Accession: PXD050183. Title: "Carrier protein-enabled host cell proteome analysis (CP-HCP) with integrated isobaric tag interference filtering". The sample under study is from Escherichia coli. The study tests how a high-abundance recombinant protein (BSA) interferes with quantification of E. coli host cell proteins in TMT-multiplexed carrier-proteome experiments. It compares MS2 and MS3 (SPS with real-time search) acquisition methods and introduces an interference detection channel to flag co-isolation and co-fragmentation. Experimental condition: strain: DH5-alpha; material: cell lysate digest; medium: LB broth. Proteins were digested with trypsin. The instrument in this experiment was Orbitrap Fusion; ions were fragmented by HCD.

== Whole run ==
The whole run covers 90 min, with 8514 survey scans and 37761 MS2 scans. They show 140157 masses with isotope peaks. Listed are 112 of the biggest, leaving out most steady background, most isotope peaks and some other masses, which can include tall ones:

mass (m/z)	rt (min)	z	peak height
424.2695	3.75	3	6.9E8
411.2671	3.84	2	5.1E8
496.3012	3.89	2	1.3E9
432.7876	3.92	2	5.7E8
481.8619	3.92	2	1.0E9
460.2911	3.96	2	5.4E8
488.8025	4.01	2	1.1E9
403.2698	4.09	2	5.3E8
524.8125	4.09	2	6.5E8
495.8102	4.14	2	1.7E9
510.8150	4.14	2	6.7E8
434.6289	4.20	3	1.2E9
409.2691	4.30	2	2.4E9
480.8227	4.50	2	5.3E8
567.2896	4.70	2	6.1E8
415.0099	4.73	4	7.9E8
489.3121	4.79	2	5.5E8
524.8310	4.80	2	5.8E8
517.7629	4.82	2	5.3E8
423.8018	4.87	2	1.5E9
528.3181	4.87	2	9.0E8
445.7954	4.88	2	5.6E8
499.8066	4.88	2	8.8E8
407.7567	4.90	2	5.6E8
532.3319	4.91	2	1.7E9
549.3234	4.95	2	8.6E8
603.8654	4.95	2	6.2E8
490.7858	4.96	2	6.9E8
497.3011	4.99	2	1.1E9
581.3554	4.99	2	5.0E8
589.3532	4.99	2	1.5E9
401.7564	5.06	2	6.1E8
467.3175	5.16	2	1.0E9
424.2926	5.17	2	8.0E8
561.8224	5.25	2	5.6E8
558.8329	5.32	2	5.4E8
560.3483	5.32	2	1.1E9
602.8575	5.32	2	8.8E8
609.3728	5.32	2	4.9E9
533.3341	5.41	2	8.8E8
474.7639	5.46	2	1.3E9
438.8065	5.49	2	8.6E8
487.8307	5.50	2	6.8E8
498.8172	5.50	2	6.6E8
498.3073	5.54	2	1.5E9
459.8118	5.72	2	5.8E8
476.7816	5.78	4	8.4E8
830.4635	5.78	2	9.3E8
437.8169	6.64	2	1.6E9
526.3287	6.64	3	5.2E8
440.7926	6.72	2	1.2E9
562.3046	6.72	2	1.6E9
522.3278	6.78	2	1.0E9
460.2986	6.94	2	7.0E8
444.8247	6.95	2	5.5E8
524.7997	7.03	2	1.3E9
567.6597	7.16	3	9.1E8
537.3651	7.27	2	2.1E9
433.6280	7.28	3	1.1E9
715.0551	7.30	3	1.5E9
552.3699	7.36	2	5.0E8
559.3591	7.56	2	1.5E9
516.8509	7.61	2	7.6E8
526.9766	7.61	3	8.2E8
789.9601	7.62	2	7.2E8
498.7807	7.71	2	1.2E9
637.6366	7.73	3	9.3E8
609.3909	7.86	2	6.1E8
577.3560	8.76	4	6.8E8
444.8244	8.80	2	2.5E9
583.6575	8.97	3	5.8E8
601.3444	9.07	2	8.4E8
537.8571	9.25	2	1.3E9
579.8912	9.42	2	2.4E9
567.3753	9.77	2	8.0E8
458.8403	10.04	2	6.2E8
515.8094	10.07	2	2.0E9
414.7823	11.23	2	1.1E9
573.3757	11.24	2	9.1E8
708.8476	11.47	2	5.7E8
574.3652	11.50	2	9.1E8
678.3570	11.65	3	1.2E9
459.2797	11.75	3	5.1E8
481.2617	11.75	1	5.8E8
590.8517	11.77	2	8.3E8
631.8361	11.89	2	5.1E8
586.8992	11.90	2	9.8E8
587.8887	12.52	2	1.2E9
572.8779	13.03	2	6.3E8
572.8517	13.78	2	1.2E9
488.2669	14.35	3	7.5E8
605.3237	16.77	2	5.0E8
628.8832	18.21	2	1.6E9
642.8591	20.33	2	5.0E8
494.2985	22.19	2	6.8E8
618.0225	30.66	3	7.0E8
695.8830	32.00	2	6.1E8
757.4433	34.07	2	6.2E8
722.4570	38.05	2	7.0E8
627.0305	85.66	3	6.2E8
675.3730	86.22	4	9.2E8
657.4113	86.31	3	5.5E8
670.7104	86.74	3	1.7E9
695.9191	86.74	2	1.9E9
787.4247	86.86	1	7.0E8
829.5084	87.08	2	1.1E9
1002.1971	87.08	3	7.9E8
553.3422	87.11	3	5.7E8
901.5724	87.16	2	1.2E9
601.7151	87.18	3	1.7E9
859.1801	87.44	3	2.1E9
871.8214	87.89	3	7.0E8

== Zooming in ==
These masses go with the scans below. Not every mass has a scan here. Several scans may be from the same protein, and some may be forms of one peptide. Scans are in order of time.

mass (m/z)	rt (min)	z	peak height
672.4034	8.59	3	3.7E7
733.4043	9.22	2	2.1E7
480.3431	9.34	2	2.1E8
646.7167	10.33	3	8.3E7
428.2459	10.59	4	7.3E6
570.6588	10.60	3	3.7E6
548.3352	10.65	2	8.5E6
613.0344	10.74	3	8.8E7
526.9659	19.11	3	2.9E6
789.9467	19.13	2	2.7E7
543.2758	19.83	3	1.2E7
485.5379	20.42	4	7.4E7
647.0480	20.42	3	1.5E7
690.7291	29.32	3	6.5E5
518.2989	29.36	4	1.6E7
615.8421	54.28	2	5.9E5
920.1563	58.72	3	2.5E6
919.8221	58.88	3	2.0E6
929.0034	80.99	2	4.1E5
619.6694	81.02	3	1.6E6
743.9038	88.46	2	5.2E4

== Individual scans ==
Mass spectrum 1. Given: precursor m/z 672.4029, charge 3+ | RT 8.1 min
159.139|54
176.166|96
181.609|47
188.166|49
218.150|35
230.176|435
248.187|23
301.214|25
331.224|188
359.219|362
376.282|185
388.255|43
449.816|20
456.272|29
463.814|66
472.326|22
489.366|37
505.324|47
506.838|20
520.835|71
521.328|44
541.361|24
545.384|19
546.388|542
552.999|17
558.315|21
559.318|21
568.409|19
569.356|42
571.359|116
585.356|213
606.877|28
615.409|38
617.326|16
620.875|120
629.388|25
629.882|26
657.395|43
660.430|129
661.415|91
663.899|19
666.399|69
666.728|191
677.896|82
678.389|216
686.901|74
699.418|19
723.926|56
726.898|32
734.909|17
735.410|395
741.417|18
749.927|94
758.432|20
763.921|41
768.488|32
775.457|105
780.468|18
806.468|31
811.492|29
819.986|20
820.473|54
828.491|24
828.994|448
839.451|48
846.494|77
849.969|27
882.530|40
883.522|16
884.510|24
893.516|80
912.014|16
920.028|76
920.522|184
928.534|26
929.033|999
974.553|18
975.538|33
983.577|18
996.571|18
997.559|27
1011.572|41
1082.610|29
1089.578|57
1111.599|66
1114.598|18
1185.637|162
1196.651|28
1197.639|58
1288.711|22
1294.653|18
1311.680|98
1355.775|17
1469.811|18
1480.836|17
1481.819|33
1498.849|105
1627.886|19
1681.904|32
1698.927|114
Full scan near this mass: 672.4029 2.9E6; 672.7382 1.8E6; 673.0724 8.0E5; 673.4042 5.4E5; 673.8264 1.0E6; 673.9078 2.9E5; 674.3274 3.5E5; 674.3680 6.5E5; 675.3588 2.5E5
Suggested sequence: [TMT6plex]-EPIK[TMT6plex]NEANN[Deamidated]GLK[TMT6plex] - tentative, 60%; or [TMT6plex]-EPIK[TMT6plex]NEAN[Deamidated]NGLK[TMT6plex] - doubtful, 35%
Localization is not certain.
Fragment matches (top candidate): 376.282 y1, 489.366 y2, 546.388 y3, 661.415 y4, 775.457 y5, 846.494 y6, 975.538 y7, 1089.578 y8, 723.926 y9^2, 780.468 y10^2, 828.994 y11^2, 552.999 y11^3, 359.219 b1, 456.272 b2, 569.356 b3, 463.814 b4^2, 520.835 b5^2, 585.356 b6^2, 620.875 b7^2, 677.896 b8^2, 1469.811 b9, 735.410 b9^2, 763.921 b10^2, 758.432 y5-17, 819.986 y11-18^2, 820.473 y11-17^2, 726.898 b9-17^2, 331.224 a1, 541.361 a3, 666.399 p-18^3, 666.728 p-17^3, 568.409 int PIK[TMT6plex], 811.492 int PIK[TMT6plex]NE, 882.530 int PIK[TMT6plex]NEA

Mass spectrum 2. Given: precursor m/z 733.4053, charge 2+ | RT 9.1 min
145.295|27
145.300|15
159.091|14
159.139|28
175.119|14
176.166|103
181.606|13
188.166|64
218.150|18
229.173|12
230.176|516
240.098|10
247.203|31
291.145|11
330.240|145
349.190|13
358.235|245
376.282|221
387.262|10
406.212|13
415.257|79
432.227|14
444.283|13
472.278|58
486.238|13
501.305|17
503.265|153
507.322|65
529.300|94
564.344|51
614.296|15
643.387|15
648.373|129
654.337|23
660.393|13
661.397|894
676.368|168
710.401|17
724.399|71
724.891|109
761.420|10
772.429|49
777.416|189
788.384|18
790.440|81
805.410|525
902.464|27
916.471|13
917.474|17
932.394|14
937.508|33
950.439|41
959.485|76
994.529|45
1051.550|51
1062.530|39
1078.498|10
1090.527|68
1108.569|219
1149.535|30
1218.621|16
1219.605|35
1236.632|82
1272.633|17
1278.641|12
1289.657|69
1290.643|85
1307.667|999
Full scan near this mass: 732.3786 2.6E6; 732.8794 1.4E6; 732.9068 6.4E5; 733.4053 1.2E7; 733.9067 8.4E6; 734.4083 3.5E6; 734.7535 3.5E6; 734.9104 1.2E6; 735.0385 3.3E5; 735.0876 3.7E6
Suggested sequence: [TMT6plex]-QGGGFEPGMK[TMT6plex] - confident, 99%
Fragment matches: 376.282 y1, 507.322 y2, 564.344 y3, 661.397 y4, 790.440 y5, 937.508 y6, 994.529 y7, 1051.550 y8, 1108.569 y9, 358.235 b1, 415.257 b2, 472.278 b3, 529.300 b4, 676.368 b5, 805.410 b6, 902.464 b7, 959.485 b8, 1090.527 b9, 643.387 y4-18, 772.429 y5-18, 788.384 b6-17, 330.240 a1, 387.262 a2, 444.283 a3, 501.305 a4, 648.373 a5, 777.416 a6, 1062.530 a9, 724.399 p-18^2, 724.891 p-17^2

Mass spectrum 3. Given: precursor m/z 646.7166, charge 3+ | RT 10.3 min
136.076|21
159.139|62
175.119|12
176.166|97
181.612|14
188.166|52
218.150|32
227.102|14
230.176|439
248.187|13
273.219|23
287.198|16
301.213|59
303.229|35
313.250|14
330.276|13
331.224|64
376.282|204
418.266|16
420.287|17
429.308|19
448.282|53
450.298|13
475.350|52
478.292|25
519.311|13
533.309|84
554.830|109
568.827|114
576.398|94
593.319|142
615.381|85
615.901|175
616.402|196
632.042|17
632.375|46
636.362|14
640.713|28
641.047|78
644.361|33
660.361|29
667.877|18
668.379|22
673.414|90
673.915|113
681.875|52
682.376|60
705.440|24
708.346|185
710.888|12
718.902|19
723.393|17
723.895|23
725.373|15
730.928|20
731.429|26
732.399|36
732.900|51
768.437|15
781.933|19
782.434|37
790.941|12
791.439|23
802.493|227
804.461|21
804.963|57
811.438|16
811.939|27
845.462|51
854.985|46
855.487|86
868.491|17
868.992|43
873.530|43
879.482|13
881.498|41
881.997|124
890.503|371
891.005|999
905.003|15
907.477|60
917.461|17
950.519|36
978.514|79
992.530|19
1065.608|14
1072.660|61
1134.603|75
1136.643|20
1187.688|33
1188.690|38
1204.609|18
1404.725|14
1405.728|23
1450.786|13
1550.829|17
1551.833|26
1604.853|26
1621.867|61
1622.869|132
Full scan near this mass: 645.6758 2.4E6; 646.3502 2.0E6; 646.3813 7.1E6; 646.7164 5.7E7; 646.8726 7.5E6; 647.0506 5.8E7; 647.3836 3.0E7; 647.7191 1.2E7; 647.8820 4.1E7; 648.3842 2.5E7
Suggested sequence: [TMT6plex]-TFDDK[TMT6plex]APETVK[TMT6plex] - confident, 99%
Fragment matches: 376.282 y1, 475.350 y2, 576.398 y3, 705.440 y4, 802.493 y5, 873.530 y6, 615.901 y7^2, 673.414 y8^2, 730.928 y9^2, 804.461 y10^2, 331.224 b1, 478.292 b2, 593.319 b3, 708.346 b4, 1065.608 b5, 533.309 b5^2, 1136.643 b6, 568.827 b6^2, 681.875 b8^2, 732.399 b9^2, 781.933 b10^2, 723.393 b9-18^2, 303.229 a1, 450.298 a2, 640.713 p-18^3, 641.047 p-17^3, 616.402 y7^2 M+1, 673.915 y8^2 M+1, 682.376 b8^2 M+1, 723.895 b9-18^2 M+1, 731.429 y9^2 M+1, 732.900 b9^2 M+1

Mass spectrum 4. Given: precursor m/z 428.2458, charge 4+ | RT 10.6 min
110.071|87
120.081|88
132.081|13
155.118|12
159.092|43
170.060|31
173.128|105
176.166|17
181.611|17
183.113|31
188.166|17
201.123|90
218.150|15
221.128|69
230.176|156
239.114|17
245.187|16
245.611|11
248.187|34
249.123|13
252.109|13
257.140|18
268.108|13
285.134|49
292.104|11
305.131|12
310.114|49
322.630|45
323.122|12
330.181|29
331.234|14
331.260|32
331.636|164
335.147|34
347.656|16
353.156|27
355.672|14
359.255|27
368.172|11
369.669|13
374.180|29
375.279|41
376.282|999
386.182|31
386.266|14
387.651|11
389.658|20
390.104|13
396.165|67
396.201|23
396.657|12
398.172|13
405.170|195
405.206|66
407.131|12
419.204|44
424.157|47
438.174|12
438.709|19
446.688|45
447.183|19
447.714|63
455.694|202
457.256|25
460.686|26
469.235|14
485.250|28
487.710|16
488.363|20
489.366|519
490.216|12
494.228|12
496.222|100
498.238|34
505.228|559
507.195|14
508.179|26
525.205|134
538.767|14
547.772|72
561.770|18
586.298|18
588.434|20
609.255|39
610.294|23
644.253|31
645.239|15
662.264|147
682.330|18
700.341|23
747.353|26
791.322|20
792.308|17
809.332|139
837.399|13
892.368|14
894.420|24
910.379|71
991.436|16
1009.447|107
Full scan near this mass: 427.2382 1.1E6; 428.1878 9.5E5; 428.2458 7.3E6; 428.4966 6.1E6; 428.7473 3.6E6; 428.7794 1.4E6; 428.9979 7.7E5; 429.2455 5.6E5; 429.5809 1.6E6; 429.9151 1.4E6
Suggested sequence: VTFHTNHGDIVIK[TMT6plex] - confident, 99%
Fragment matches: 245.187 y2^2, 588.434 y3, 201.123 b2, 485.250 b4, 586.298 b5, 700.341 b6, 837.399 b7, 419.204 b7^2, 894.420 b8, 447.714 b8^2, 1009.447 b9, 505.228 b9^2, 561.770 b10^2, 183.113 b2-18, 330.181 b3-18, 682.330 b6-18, 438.709 b8-18^2, 991.436 b9-18, 496.222 b9-18^2, 173.128 a2, 457.256 a4, 221.128 int TF-28, 239.114 int HT, 249.123 int TF, 252.109 int NH, 257.140 int FH-28, 285.134 int FH, 310.114 int HGD, 335.147 int HTN-18, 353.156 int HTN, 368.172 int TFH-18, 386.182 int TFH, 424.157 int NHGD, 490.216 int HTNH, 110.071 H immonium, 120.081 F immonium

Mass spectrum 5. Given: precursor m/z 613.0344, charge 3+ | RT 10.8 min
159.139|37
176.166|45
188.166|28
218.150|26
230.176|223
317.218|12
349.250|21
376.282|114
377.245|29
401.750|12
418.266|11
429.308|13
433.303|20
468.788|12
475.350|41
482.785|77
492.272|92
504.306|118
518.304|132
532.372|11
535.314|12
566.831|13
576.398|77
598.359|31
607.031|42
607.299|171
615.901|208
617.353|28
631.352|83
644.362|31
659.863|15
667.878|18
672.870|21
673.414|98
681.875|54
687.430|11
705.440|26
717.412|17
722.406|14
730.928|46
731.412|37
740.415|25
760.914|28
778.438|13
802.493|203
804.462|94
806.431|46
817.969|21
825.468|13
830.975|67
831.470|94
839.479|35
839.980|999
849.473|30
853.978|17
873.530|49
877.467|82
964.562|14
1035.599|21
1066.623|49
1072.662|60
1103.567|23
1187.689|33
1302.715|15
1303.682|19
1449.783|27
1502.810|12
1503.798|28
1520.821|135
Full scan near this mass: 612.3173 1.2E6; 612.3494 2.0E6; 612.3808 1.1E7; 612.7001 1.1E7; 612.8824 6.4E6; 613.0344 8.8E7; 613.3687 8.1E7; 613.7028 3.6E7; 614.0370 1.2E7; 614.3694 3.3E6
Relative to scan 3, the neutral mass is about 101.05 Da lighter. Shared peaks include that scan's y2, y3, y4, y5, y6, y7^2, y8^2 and y9^2. Shifted by that mass, divided by the ion's charge: scan 3's b2 to 377.245 (b1 here), b3 to 492.272 (b2 here), b4 to 607.299 (b3 here), b5 to 964.562 (b4 here), b5^2 to 482.785 (b4^2 here).
Suggested sequence: [TMT6plex]-FDDK[TMT6plex]APETVK[TMT6plex] - confident, 99%
Fragment matches: 376.282 y1, 475.350 y2, 576.398 y3, 705.440 y4, 802.493 y5, 401.750 y5^2, 873.530 y6, 615.901 y7^2, 673.414 y8^2, 730.928 y9^2, 377.245 b1, 492.272 b2, 607.299 b3, 964.562 b4, 482.785 b4^2, 1035.599 b5, 518.304 b5^2, 566.831 b6^2, 631.352 b7^2, 681.875 b8^2, 731.412 b9^2, 687.430 y4-18, 672.870 b8-18^2, 722.406 b9-18^2, 349.250 a1, 607.031 p-18^3

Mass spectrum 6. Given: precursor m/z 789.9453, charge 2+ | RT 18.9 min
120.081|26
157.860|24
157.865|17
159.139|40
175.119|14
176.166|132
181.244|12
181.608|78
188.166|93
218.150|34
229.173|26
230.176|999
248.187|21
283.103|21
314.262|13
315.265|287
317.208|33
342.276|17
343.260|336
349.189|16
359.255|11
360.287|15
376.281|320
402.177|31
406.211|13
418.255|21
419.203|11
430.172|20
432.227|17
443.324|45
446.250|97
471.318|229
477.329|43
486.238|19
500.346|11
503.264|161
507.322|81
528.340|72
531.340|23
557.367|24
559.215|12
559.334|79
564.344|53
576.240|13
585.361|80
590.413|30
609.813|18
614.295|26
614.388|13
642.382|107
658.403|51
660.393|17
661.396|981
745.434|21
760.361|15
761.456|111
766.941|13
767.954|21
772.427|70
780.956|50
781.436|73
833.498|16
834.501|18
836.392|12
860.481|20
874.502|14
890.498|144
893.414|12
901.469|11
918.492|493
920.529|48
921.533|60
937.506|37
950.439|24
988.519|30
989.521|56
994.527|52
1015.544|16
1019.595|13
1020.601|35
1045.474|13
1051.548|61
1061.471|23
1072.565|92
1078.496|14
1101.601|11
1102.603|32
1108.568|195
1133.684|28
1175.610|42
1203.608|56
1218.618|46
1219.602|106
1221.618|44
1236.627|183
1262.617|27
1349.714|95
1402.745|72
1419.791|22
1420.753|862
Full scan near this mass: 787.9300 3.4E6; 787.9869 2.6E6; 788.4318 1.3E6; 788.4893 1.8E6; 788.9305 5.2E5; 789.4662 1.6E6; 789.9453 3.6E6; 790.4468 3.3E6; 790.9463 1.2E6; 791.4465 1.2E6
Compared with scan 2, the neutral mass is about 113.08 Da heavier. Shared peaks include scan 2's y1, y2, y3, y4, y6, y7, y8 and y9. Shifted by that mass: that scan's b1 to 471.318 (b2 here), b2 to 528.340 (b3 here), b3 to 585.361 (b4 here), b4 to 642.382 (b5 here), b6 to 918.492 (b7 here).
Suggested sequence: [TMT6plex]-IQGGGFEPGMK[TMT6plex] - confident, 99%
Fragment matches: 376.281 y1, 507.322 y2, 564.344 y3, 661.396 y4, 937.506 y6, 994.527 y7, 1051.548 y8, 1108.568 y9, 1236.627 y10, 343.260 b1, 471.318 b2, 528.340 b3, 585.361 b4, 642.382 b5, 918.492 b7, 1015.544 b8, 1072.565 b9, 1203.608 b10, 359.255 y1-17, 1218.618 y10-18, 1219.602 y10-17, 609.813 y10-18^2, 772.427 b6-17, 901.469 b7-17, 315.265 a1, 443.324 a2, 500.346 a3, 557.367 a4, 614.388 a5, 890.498 a7, 1175.610 a10, 781.436 p-17^2, 120.081 F immonium

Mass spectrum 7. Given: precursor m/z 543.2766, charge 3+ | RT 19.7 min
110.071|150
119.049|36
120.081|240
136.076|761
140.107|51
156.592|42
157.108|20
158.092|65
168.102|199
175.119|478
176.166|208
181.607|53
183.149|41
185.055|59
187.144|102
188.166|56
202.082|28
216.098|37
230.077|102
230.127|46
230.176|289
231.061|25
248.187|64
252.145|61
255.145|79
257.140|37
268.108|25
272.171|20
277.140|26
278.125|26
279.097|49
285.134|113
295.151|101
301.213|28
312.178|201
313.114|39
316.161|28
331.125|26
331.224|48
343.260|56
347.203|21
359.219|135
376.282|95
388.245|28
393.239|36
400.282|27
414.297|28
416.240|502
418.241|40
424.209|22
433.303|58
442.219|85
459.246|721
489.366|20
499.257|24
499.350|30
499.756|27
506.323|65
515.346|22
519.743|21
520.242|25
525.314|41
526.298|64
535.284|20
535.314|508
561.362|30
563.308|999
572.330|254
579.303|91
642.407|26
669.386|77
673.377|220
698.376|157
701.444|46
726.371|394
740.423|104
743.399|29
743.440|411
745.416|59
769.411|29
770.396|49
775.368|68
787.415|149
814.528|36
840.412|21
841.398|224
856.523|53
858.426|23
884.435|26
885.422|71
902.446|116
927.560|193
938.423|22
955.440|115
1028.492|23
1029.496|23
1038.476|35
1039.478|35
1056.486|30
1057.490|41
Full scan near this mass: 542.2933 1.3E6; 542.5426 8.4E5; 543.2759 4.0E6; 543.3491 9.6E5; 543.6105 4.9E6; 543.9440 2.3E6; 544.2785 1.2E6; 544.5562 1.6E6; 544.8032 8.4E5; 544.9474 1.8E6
Suggested sequence: [TMT6plex]-EGFYN[Deamidated]NTIFHR - confident, 99%
Fragment matches: 175.119 y1, 312.178 y2, 156.592 y2^2, 459.246 y3, 230.127 y3^2, 572.330 y4, 673.377 y5, 787.415 y6, 902.446 y7, 359.219 b1, 416.240 b2, 563.308 b3, 726.371 b4, 841.398 b5, 955.440 b6, 1056.486 b7, 157.108 y1-18, 158.092 y1-17, 295.151 y2-17, 442.219 y3-17, 769.411 y6-18, 770.396 y6-17, 884.435 y7-18, 885.422 y7-17, 1038.476 b7-18, 388.245 a2, 535.314 a3, 1028.492 a7, 202.082 int N[Deamidated]N-28, 216.098 int NT, 230.077 int N[Deamidated]N, 257.140 int FH-28, 279.097 int YN[Deamidated], 285.134 int FH, 313.114 int N[Deamidated]NT-18, 331.125 int N[Deamidated]NT, 110.071 H immonium, 120.081 F immonium, 136.076 Y immonium, 1029.496 a7 M+1, 1039.478 b7-18 M+1

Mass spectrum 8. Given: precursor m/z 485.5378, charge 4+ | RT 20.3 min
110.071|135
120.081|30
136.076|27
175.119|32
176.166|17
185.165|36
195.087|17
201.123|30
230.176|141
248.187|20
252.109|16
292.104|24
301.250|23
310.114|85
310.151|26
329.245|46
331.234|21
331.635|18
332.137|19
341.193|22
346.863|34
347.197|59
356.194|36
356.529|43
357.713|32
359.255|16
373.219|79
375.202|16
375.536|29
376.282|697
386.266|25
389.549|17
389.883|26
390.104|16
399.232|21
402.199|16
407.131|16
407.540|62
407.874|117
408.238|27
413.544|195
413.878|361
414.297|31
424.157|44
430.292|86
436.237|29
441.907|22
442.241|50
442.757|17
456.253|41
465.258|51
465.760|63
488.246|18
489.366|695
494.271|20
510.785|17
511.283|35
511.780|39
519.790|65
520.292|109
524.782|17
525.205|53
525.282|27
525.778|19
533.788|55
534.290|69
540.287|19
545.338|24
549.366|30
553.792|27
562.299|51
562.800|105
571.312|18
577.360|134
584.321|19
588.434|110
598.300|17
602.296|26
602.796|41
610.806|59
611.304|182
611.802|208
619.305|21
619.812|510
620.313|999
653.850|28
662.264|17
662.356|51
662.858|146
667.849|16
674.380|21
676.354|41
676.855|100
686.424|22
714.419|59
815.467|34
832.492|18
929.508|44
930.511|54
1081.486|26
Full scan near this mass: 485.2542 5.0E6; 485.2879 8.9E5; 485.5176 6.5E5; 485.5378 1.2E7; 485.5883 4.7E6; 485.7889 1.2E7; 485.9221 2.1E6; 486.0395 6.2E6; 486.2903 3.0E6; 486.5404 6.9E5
Against scan 4, this peptide measures about 229.17 Da heavier. The peaks in common include that scan's y3. Moved by the same mass, divided by the ion's charge: scan 4's b2 to 430.292, b4 to 714.419, b5 to 815.467, b6 to 929.508, b7^2 to 533.788.
Suggested sequence: [TMT6plex]-VTFHTNHGDIVIK[TMT6plex] - confident, 99%
Fragment matches: 376.282 y1, 489.366 y2, 588.434 y3, 329.245 b1, 430.292 b2, 577.360 b3, 714.419 b4, 357.713 b4^2, 815.467 b5, 408.238 b5^2, 929.508 b6, 465.258 b6^2, 533.788 b7^2, 356.194 b7^3, 562.299 b8^2, 375.202 b8^3, 619.812 b9^2, 413.544 b9^3, 676.354 b10^2, 359.255 y1-17, 399.232 b5-18^2, 456.253 b6-18^2, 524.782 b7-18^2, 525.282 b7-17^2, 553.792 b8-17^2, 610.806 b9-18^2, 611.304 b9-17^2, 667.849 b10-17^2, 301.250 a1, 549.366 a3, 686.424 a4, 195.087 int HG, 252.109 int NH, 310.114 int HGD, 424.157 int NHGD, 110.071 H immonium, 120.081 F immonium, 356.529 b7^3 M+1, 534.290 b7^2 M+1, 611.802 b9-17^2 M+1

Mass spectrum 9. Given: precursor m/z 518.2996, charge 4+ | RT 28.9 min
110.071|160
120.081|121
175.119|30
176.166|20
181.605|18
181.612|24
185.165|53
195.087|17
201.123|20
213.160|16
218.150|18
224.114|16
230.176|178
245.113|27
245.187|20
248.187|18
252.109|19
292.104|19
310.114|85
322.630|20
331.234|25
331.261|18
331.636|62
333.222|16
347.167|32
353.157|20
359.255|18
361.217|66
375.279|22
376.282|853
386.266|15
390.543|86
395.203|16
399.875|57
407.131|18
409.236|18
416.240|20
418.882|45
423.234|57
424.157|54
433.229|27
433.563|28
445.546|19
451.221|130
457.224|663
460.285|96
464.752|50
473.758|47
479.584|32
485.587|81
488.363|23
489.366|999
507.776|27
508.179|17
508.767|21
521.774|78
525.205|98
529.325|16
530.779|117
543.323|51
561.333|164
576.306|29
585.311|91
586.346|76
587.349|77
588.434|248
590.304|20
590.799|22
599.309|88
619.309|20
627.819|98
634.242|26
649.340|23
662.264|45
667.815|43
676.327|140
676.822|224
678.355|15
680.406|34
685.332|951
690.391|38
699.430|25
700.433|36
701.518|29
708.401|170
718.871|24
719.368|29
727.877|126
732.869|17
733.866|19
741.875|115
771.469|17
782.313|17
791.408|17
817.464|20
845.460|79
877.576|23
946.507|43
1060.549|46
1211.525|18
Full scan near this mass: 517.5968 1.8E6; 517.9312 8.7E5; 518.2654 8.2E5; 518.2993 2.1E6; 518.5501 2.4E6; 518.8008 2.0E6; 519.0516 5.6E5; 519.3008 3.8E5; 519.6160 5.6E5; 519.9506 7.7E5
Compared with scan 8, this peptide measures about 131.05 Da heavier. The peaks in common include that scan's y1, y2 and y3. Moved by the same mass, divided by the ion's charge: that scan's b1 to 460.285 (b2 here), b2 to 561.333 (b3 here), b3 to 708.401 (b4 here), b4 to 845.460 (b5 here), b4^2 to 423.234 (b5^2 here).
Suggested sequence: [TMT6plex]-MVTFHTNHGDIVIK[TMT6plex] - confident, 99%
Fragment matches: 376.282 y1, 489.366 y2, 245.187 y2^2, 588.434 y3, 701.518 y4, 361.217 b1, 460.285 b2, 561.333 b3, 708.401 b4, 845.460 b5, 423.234 b5^2, 946.507 b6, 473.758 b6^2, 1060.549 b7, 530.779 b7^2, 599.309 b8^2, 399.875 b8^3, 627.819 b9^2, 418.882 b9^3, 685.332 b10^2, 457.224 b10^3, 741.875 b11^2, 791.408 b12^2, 359.255 y1-17, 543.323 b3-18, 690.391 b4-18, 464.752 b6-18^2, 521.774 b7-18^2, 590.304 b8-18^2, 590.799 b8-17^2, 619.309 b9-17^2, 676.327 b10-18^2, 676.822 b10-17^2, 732.869 b11-18^2, 333.222 a1, 680.406 a4, 817.464 a5, 185.165 int IV-28, 195.087 int HG, 201.123 int VT, 213.160 int IV, 224.114 int NH-28, 252.109 int NH, 310.114 int HGD, 353.157 int HTN, 424.157 int NHGD, 110.071 H immonium, 120.081 F immonium

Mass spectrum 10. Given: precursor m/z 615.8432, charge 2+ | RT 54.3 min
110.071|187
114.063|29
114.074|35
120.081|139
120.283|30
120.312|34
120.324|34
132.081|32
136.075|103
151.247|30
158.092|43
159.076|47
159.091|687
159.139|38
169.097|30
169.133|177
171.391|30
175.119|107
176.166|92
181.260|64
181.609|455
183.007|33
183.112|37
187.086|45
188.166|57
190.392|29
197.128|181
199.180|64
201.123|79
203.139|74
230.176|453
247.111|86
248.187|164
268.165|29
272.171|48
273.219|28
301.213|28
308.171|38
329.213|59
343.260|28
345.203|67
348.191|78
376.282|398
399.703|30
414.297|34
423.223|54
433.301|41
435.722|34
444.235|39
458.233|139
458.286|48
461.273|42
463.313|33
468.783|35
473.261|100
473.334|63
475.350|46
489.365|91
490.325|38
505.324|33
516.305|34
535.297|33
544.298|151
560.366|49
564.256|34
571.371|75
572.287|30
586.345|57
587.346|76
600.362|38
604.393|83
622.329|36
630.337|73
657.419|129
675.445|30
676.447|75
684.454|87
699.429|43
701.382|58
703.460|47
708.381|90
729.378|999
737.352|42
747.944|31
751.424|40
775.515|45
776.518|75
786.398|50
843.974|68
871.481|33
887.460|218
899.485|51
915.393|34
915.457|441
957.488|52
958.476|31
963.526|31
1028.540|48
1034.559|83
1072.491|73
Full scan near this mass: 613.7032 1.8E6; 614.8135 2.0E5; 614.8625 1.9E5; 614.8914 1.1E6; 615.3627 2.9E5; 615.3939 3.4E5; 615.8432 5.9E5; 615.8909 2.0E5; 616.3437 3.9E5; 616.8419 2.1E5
Suggested sequence: no confident match

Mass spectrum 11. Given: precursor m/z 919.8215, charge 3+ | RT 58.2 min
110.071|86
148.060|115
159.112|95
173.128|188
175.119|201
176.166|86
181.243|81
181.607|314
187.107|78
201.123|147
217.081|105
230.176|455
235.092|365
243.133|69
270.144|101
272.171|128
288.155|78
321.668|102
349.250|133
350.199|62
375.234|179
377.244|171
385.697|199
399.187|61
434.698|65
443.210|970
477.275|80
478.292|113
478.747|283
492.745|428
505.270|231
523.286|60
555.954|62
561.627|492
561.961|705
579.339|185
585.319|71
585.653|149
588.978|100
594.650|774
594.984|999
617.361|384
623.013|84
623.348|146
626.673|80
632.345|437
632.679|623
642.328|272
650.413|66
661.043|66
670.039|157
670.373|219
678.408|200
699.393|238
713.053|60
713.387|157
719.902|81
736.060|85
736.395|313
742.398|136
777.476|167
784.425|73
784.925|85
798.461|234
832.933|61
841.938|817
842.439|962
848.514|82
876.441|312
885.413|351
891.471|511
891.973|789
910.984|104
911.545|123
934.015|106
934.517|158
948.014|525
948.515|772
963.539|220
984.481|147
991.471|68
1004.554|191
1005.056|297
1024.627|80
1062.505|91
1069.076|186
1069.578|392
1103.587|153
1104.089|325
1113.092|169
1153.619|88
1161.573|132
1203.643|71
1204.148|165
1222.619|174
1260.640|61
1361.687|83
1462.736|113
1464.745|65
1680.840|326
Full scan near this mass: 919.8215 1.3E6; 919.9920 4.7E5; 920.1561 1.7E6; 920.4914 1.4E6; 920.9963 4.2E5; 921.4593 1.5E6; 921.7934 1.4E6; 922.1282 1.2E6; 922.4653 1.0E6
Suggested sequence: [TMT6plex]-SGMHQDVPK[TMT6plex]EDVIIESVTVSE - confident, 99%
Fragment matches: 148.060 y1, 235.092 y2, 505.270 b3, 642.328 b4, 321.668 b4^2, 385.697 b5^2, 885.413 b6, 443.210 b6^2, 984.481 b7, 492.745 b7^2, 719.902 b9^2, 784.425 b10^2, 841.938 b11^2, 891.471 b12^2, 948.014 b13^2, 1004.554 b14^2, 1069.076 b15^2, 217.081 y2-18, 434.698 b6-17^2, 832.933 b11-18^2, 1103.587 b16-18^2, 1104.089 b16-17^2, 1153.619 b17-17^2, 1203.643 b18-18^2, 1204.148 b18-17^2, 477.275 a3, 270.144 int SVT-18, 288.155 int SVT, 699.393 int PK[TMT6plex]ED, 798.461 int PK[TMT6plex]EDV, 911.545 int PK[TMT6plex]EDVI, 110.071 H immonium, 784.925 b10^2 M+1, 842.439 b11^2 M+1, 891.973 b12^2 M+1, 948.515 b13^2 M+1, 1005.056 b14^2 M+1, 1069.578 b15^2 M+1

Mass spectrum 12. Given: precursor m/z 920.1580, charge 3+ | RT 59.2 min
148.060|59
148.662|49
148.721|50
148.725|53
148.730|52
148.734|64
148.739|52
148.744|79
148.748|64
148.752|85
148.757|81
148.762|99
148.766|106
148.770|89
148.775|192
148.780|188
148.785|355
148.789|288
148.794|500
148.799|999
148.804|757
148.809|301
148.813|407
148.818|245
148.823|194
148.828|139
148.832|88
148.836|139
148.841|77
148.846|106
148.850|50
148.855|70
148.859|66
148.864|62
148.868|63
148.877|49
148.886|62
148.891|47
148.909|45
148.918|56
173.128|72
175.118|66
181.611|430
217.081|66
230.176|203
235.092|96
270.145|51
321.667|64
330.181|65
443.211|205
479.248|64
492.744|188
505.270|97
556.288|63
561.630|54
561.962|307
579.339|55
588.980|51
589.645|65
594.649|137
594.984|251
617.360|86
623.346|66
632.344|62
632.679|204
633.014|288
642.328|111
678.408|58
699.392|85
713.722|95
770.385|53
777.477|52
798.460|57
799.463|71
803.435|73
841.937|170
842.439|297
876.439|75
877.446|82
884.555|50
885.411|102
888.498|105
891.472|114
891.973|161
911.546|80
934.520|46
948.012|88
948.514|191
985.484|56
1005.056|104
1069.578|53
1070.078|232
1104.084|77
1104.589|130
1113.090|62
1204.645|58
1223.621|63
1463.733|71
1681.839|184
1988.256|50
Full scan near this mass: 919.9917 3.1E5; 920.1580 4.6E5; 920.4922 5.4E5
Suggested sequence: [TMT6plex]-SGMHQDVPK[TMT6plex]EDVIIESVTVSE picked at isotope +1 - fairly confident, 90%
Fragment matches: 148.060 y1, 235.092 y2, 505.270 b3, 642.328 b4, 321.667 b4^2, 770.385 b5, 885.411 b6, 443.211 b6^2, 492.744 b7^2, 841.937 b11^2, 891.472 b12^2, 948.012 b13^2, 217.081 y2-18, 1104.084 b16-17^2, 842.439 b11^2 M+1, 891.973 b12^2 M+1, 948.514 b13^2 M+1, 1104.589 b16-17^2 M+1

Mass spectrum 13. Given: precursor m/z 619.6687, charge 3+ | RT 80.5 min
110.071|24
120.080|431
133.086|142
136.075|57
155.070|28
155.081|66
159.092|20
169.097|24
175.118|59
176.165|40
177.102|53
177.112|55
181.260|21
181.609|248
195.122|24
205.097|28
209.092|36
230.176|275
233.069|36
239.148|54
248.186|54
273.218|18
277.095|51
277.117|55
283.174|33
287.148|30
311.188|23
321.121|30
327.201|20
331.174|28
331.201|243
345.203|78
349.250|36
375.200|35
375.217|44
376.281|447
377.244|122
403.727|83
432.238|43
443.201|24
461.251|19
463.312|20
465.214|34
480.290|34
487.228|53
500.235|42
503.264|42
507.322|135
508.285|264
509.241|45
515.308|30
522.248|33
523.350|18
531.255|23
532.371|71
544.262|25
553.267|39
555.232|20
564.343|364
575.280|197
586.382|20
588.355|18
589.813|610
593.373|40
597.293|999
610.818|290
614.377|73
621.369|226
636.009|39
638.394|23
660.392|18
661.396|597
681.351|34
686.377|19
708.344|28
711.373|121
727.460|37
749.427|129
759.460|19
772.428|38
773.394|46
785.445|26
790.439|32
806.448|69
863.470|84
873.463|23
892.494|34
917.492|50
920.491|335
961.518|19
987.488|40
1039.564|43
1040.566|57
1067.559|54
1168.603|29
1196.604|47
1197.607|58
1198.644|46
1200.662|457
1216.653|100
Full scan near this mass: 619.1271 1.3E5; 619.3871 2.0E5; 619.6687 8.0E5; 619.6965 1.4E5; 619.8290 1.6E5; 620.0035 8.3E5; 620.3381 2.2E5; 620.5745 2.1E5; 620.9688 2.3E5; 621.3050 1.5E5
Compared with scan 6, this peptide measures about 278.11 Da heavier. Shared peaks include scan 6's y1, y2, y3 and y4. Moved by the same mass: scan 6's b1 to 621.369 (b3 here), b2 to 749.427 (b4 here), b3 to 806.448 (b5 here), b4 to 863.470 (b6 here), b5 to 920.491 (b7 here).
Suggested sequence: [TMT6plex]-FMIQGGGFEPGMK[TMT6plex] - confident, 99%
Fragment matches: 376.281 y1, 507.322 y2, 564.343 y3, 661.396 y4, 331.201 y4^2, 790.439 y5, 377.244 b1, 508.285 b2, 621.369 b3, 749.427 b4, 806.448 b5, 863.470 b6, 920.491 b7, 1067.559 b8, 1196.604 b9, 772.428 y5-18, 349.250 a1, 480.290 a2, 593.373 a3, 892.494 a7, 1039.564 a8, 120.080 F immonium, 1197.607 b9 M+1

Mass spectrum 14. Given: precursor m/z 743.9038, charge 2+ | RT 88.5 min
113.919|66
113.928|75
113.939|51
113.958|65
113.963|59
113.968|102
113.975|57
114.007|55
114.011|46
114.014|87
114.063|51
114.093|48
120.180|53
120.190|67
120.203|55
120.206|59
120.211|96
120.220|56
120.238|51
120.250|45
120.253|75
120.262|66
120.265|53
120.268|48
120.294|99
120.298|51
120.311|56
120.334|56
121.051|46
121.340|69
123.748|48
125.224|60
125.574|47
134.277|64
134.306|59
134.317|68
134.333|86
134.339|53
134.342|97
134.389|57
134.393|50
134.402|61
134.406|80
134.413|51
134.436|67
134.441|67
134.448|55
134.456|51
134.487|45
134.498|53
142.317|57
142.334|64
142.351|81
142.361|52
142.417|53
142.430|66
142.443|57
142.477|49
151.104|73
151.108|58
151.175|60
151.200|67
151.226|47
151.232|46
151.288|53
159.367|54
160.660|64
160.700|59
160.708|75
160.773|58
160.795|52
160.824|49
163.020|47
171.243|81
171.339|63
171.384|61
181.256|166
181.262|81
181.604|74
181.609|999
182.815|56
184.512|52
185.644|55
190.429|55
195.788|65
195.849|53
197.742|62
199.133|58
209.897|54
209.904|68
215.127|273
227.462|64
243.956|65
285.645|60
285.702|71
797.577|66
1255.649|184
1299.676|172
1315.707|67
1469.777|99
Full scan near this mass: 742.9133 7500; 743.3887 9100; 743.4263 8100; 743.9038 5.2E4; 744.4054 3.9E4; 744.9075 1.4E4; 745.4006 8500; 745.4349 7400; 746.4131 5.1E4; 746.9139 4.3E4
Suggested sequence: not identified

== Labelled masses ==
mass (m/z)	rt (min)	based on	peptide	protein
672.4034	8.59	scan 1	[TMT6plex]-EPIK[TMT6plex]NEANN[Deamidated]GLK[TMT6plex] (site uncertain)	ppiB
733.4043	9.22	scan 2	[TMT6plex]-QGGGFEPGMK[TMT6plex]	ppiB
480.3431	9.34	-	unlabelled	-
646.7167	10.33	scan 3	[TMT6plex]-TFDDK[TMT6plex]APETVK[TMT6plex]	ppiB
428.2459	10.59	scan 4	VTFHTNHGDIVIK[TMT6plex]	ppiB
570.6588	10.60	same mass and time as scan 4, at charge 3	VTFHTNHGDIVIK[TMT6plex]	ppiB
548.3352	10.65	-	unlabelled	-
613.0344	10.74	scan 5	[TMT6plex]-FDDK[TMT6plex]APETVK[TMT6plex]	ppiB
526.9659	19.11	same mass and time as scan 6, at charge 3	[TMT6plex]-IQGGGFEPGMK[TMT6plex]	ppiB
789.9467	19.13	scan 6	[TMT6plex]-IQGGGFEPGMK[TMT6plex]	ppiB
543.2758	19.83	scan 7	[TMT6plex]-EGFYN[Deamidated]NTIFHR	ppiB
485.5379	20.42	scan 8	[TMT6plex]-VTFHTNHGDIVIK[TMT6plex]	ppiB
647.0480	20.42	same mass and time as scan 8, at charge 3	[TMT6plex]-VTFHTNHGDIVIK[TMT6plex]	ppiB
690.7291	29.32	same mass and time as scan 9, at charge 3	[TMT6plex]-MVTFHTNHGDIVIK[TMT6plex]	ppiB
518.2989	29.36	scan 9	[TMT6plex]-MVTFHTNHGDIVIK[TMT6plex]	ppiB
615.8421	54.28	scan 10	unlabelled	-
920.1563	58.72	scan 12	[TMT6plex]-SGMHQDVPK[TMT6plex]EDVIIESVTVSE picked at isotope +1	ppiB
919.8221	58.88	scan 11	[TMT6plex]-SGMHQDVPK[TMT6plex]EDVIIESVTVSE	ppiB
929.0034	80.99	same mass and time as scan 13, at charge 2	[TMT6plex]-FMIQGGGFEPGMK[TMT6plex]	ppiB
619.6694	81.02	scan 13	[TMT6plex]-FMIQGGGFEPGMK[TMT6plex]	ppiB
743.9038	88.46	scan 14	unlabelled	-

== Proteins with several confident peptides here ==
- Scans 1, 2, 3, 4, 5, 6, 7, 8, 9, 11, 12 and 13: 10 peptides of Peptidyl-prolyl cis-trans isomerase B (ppiB, P23869). These scans cover residues 1-25, 33-43, 48-60, 66-77 and 144-164 of its 164 residues.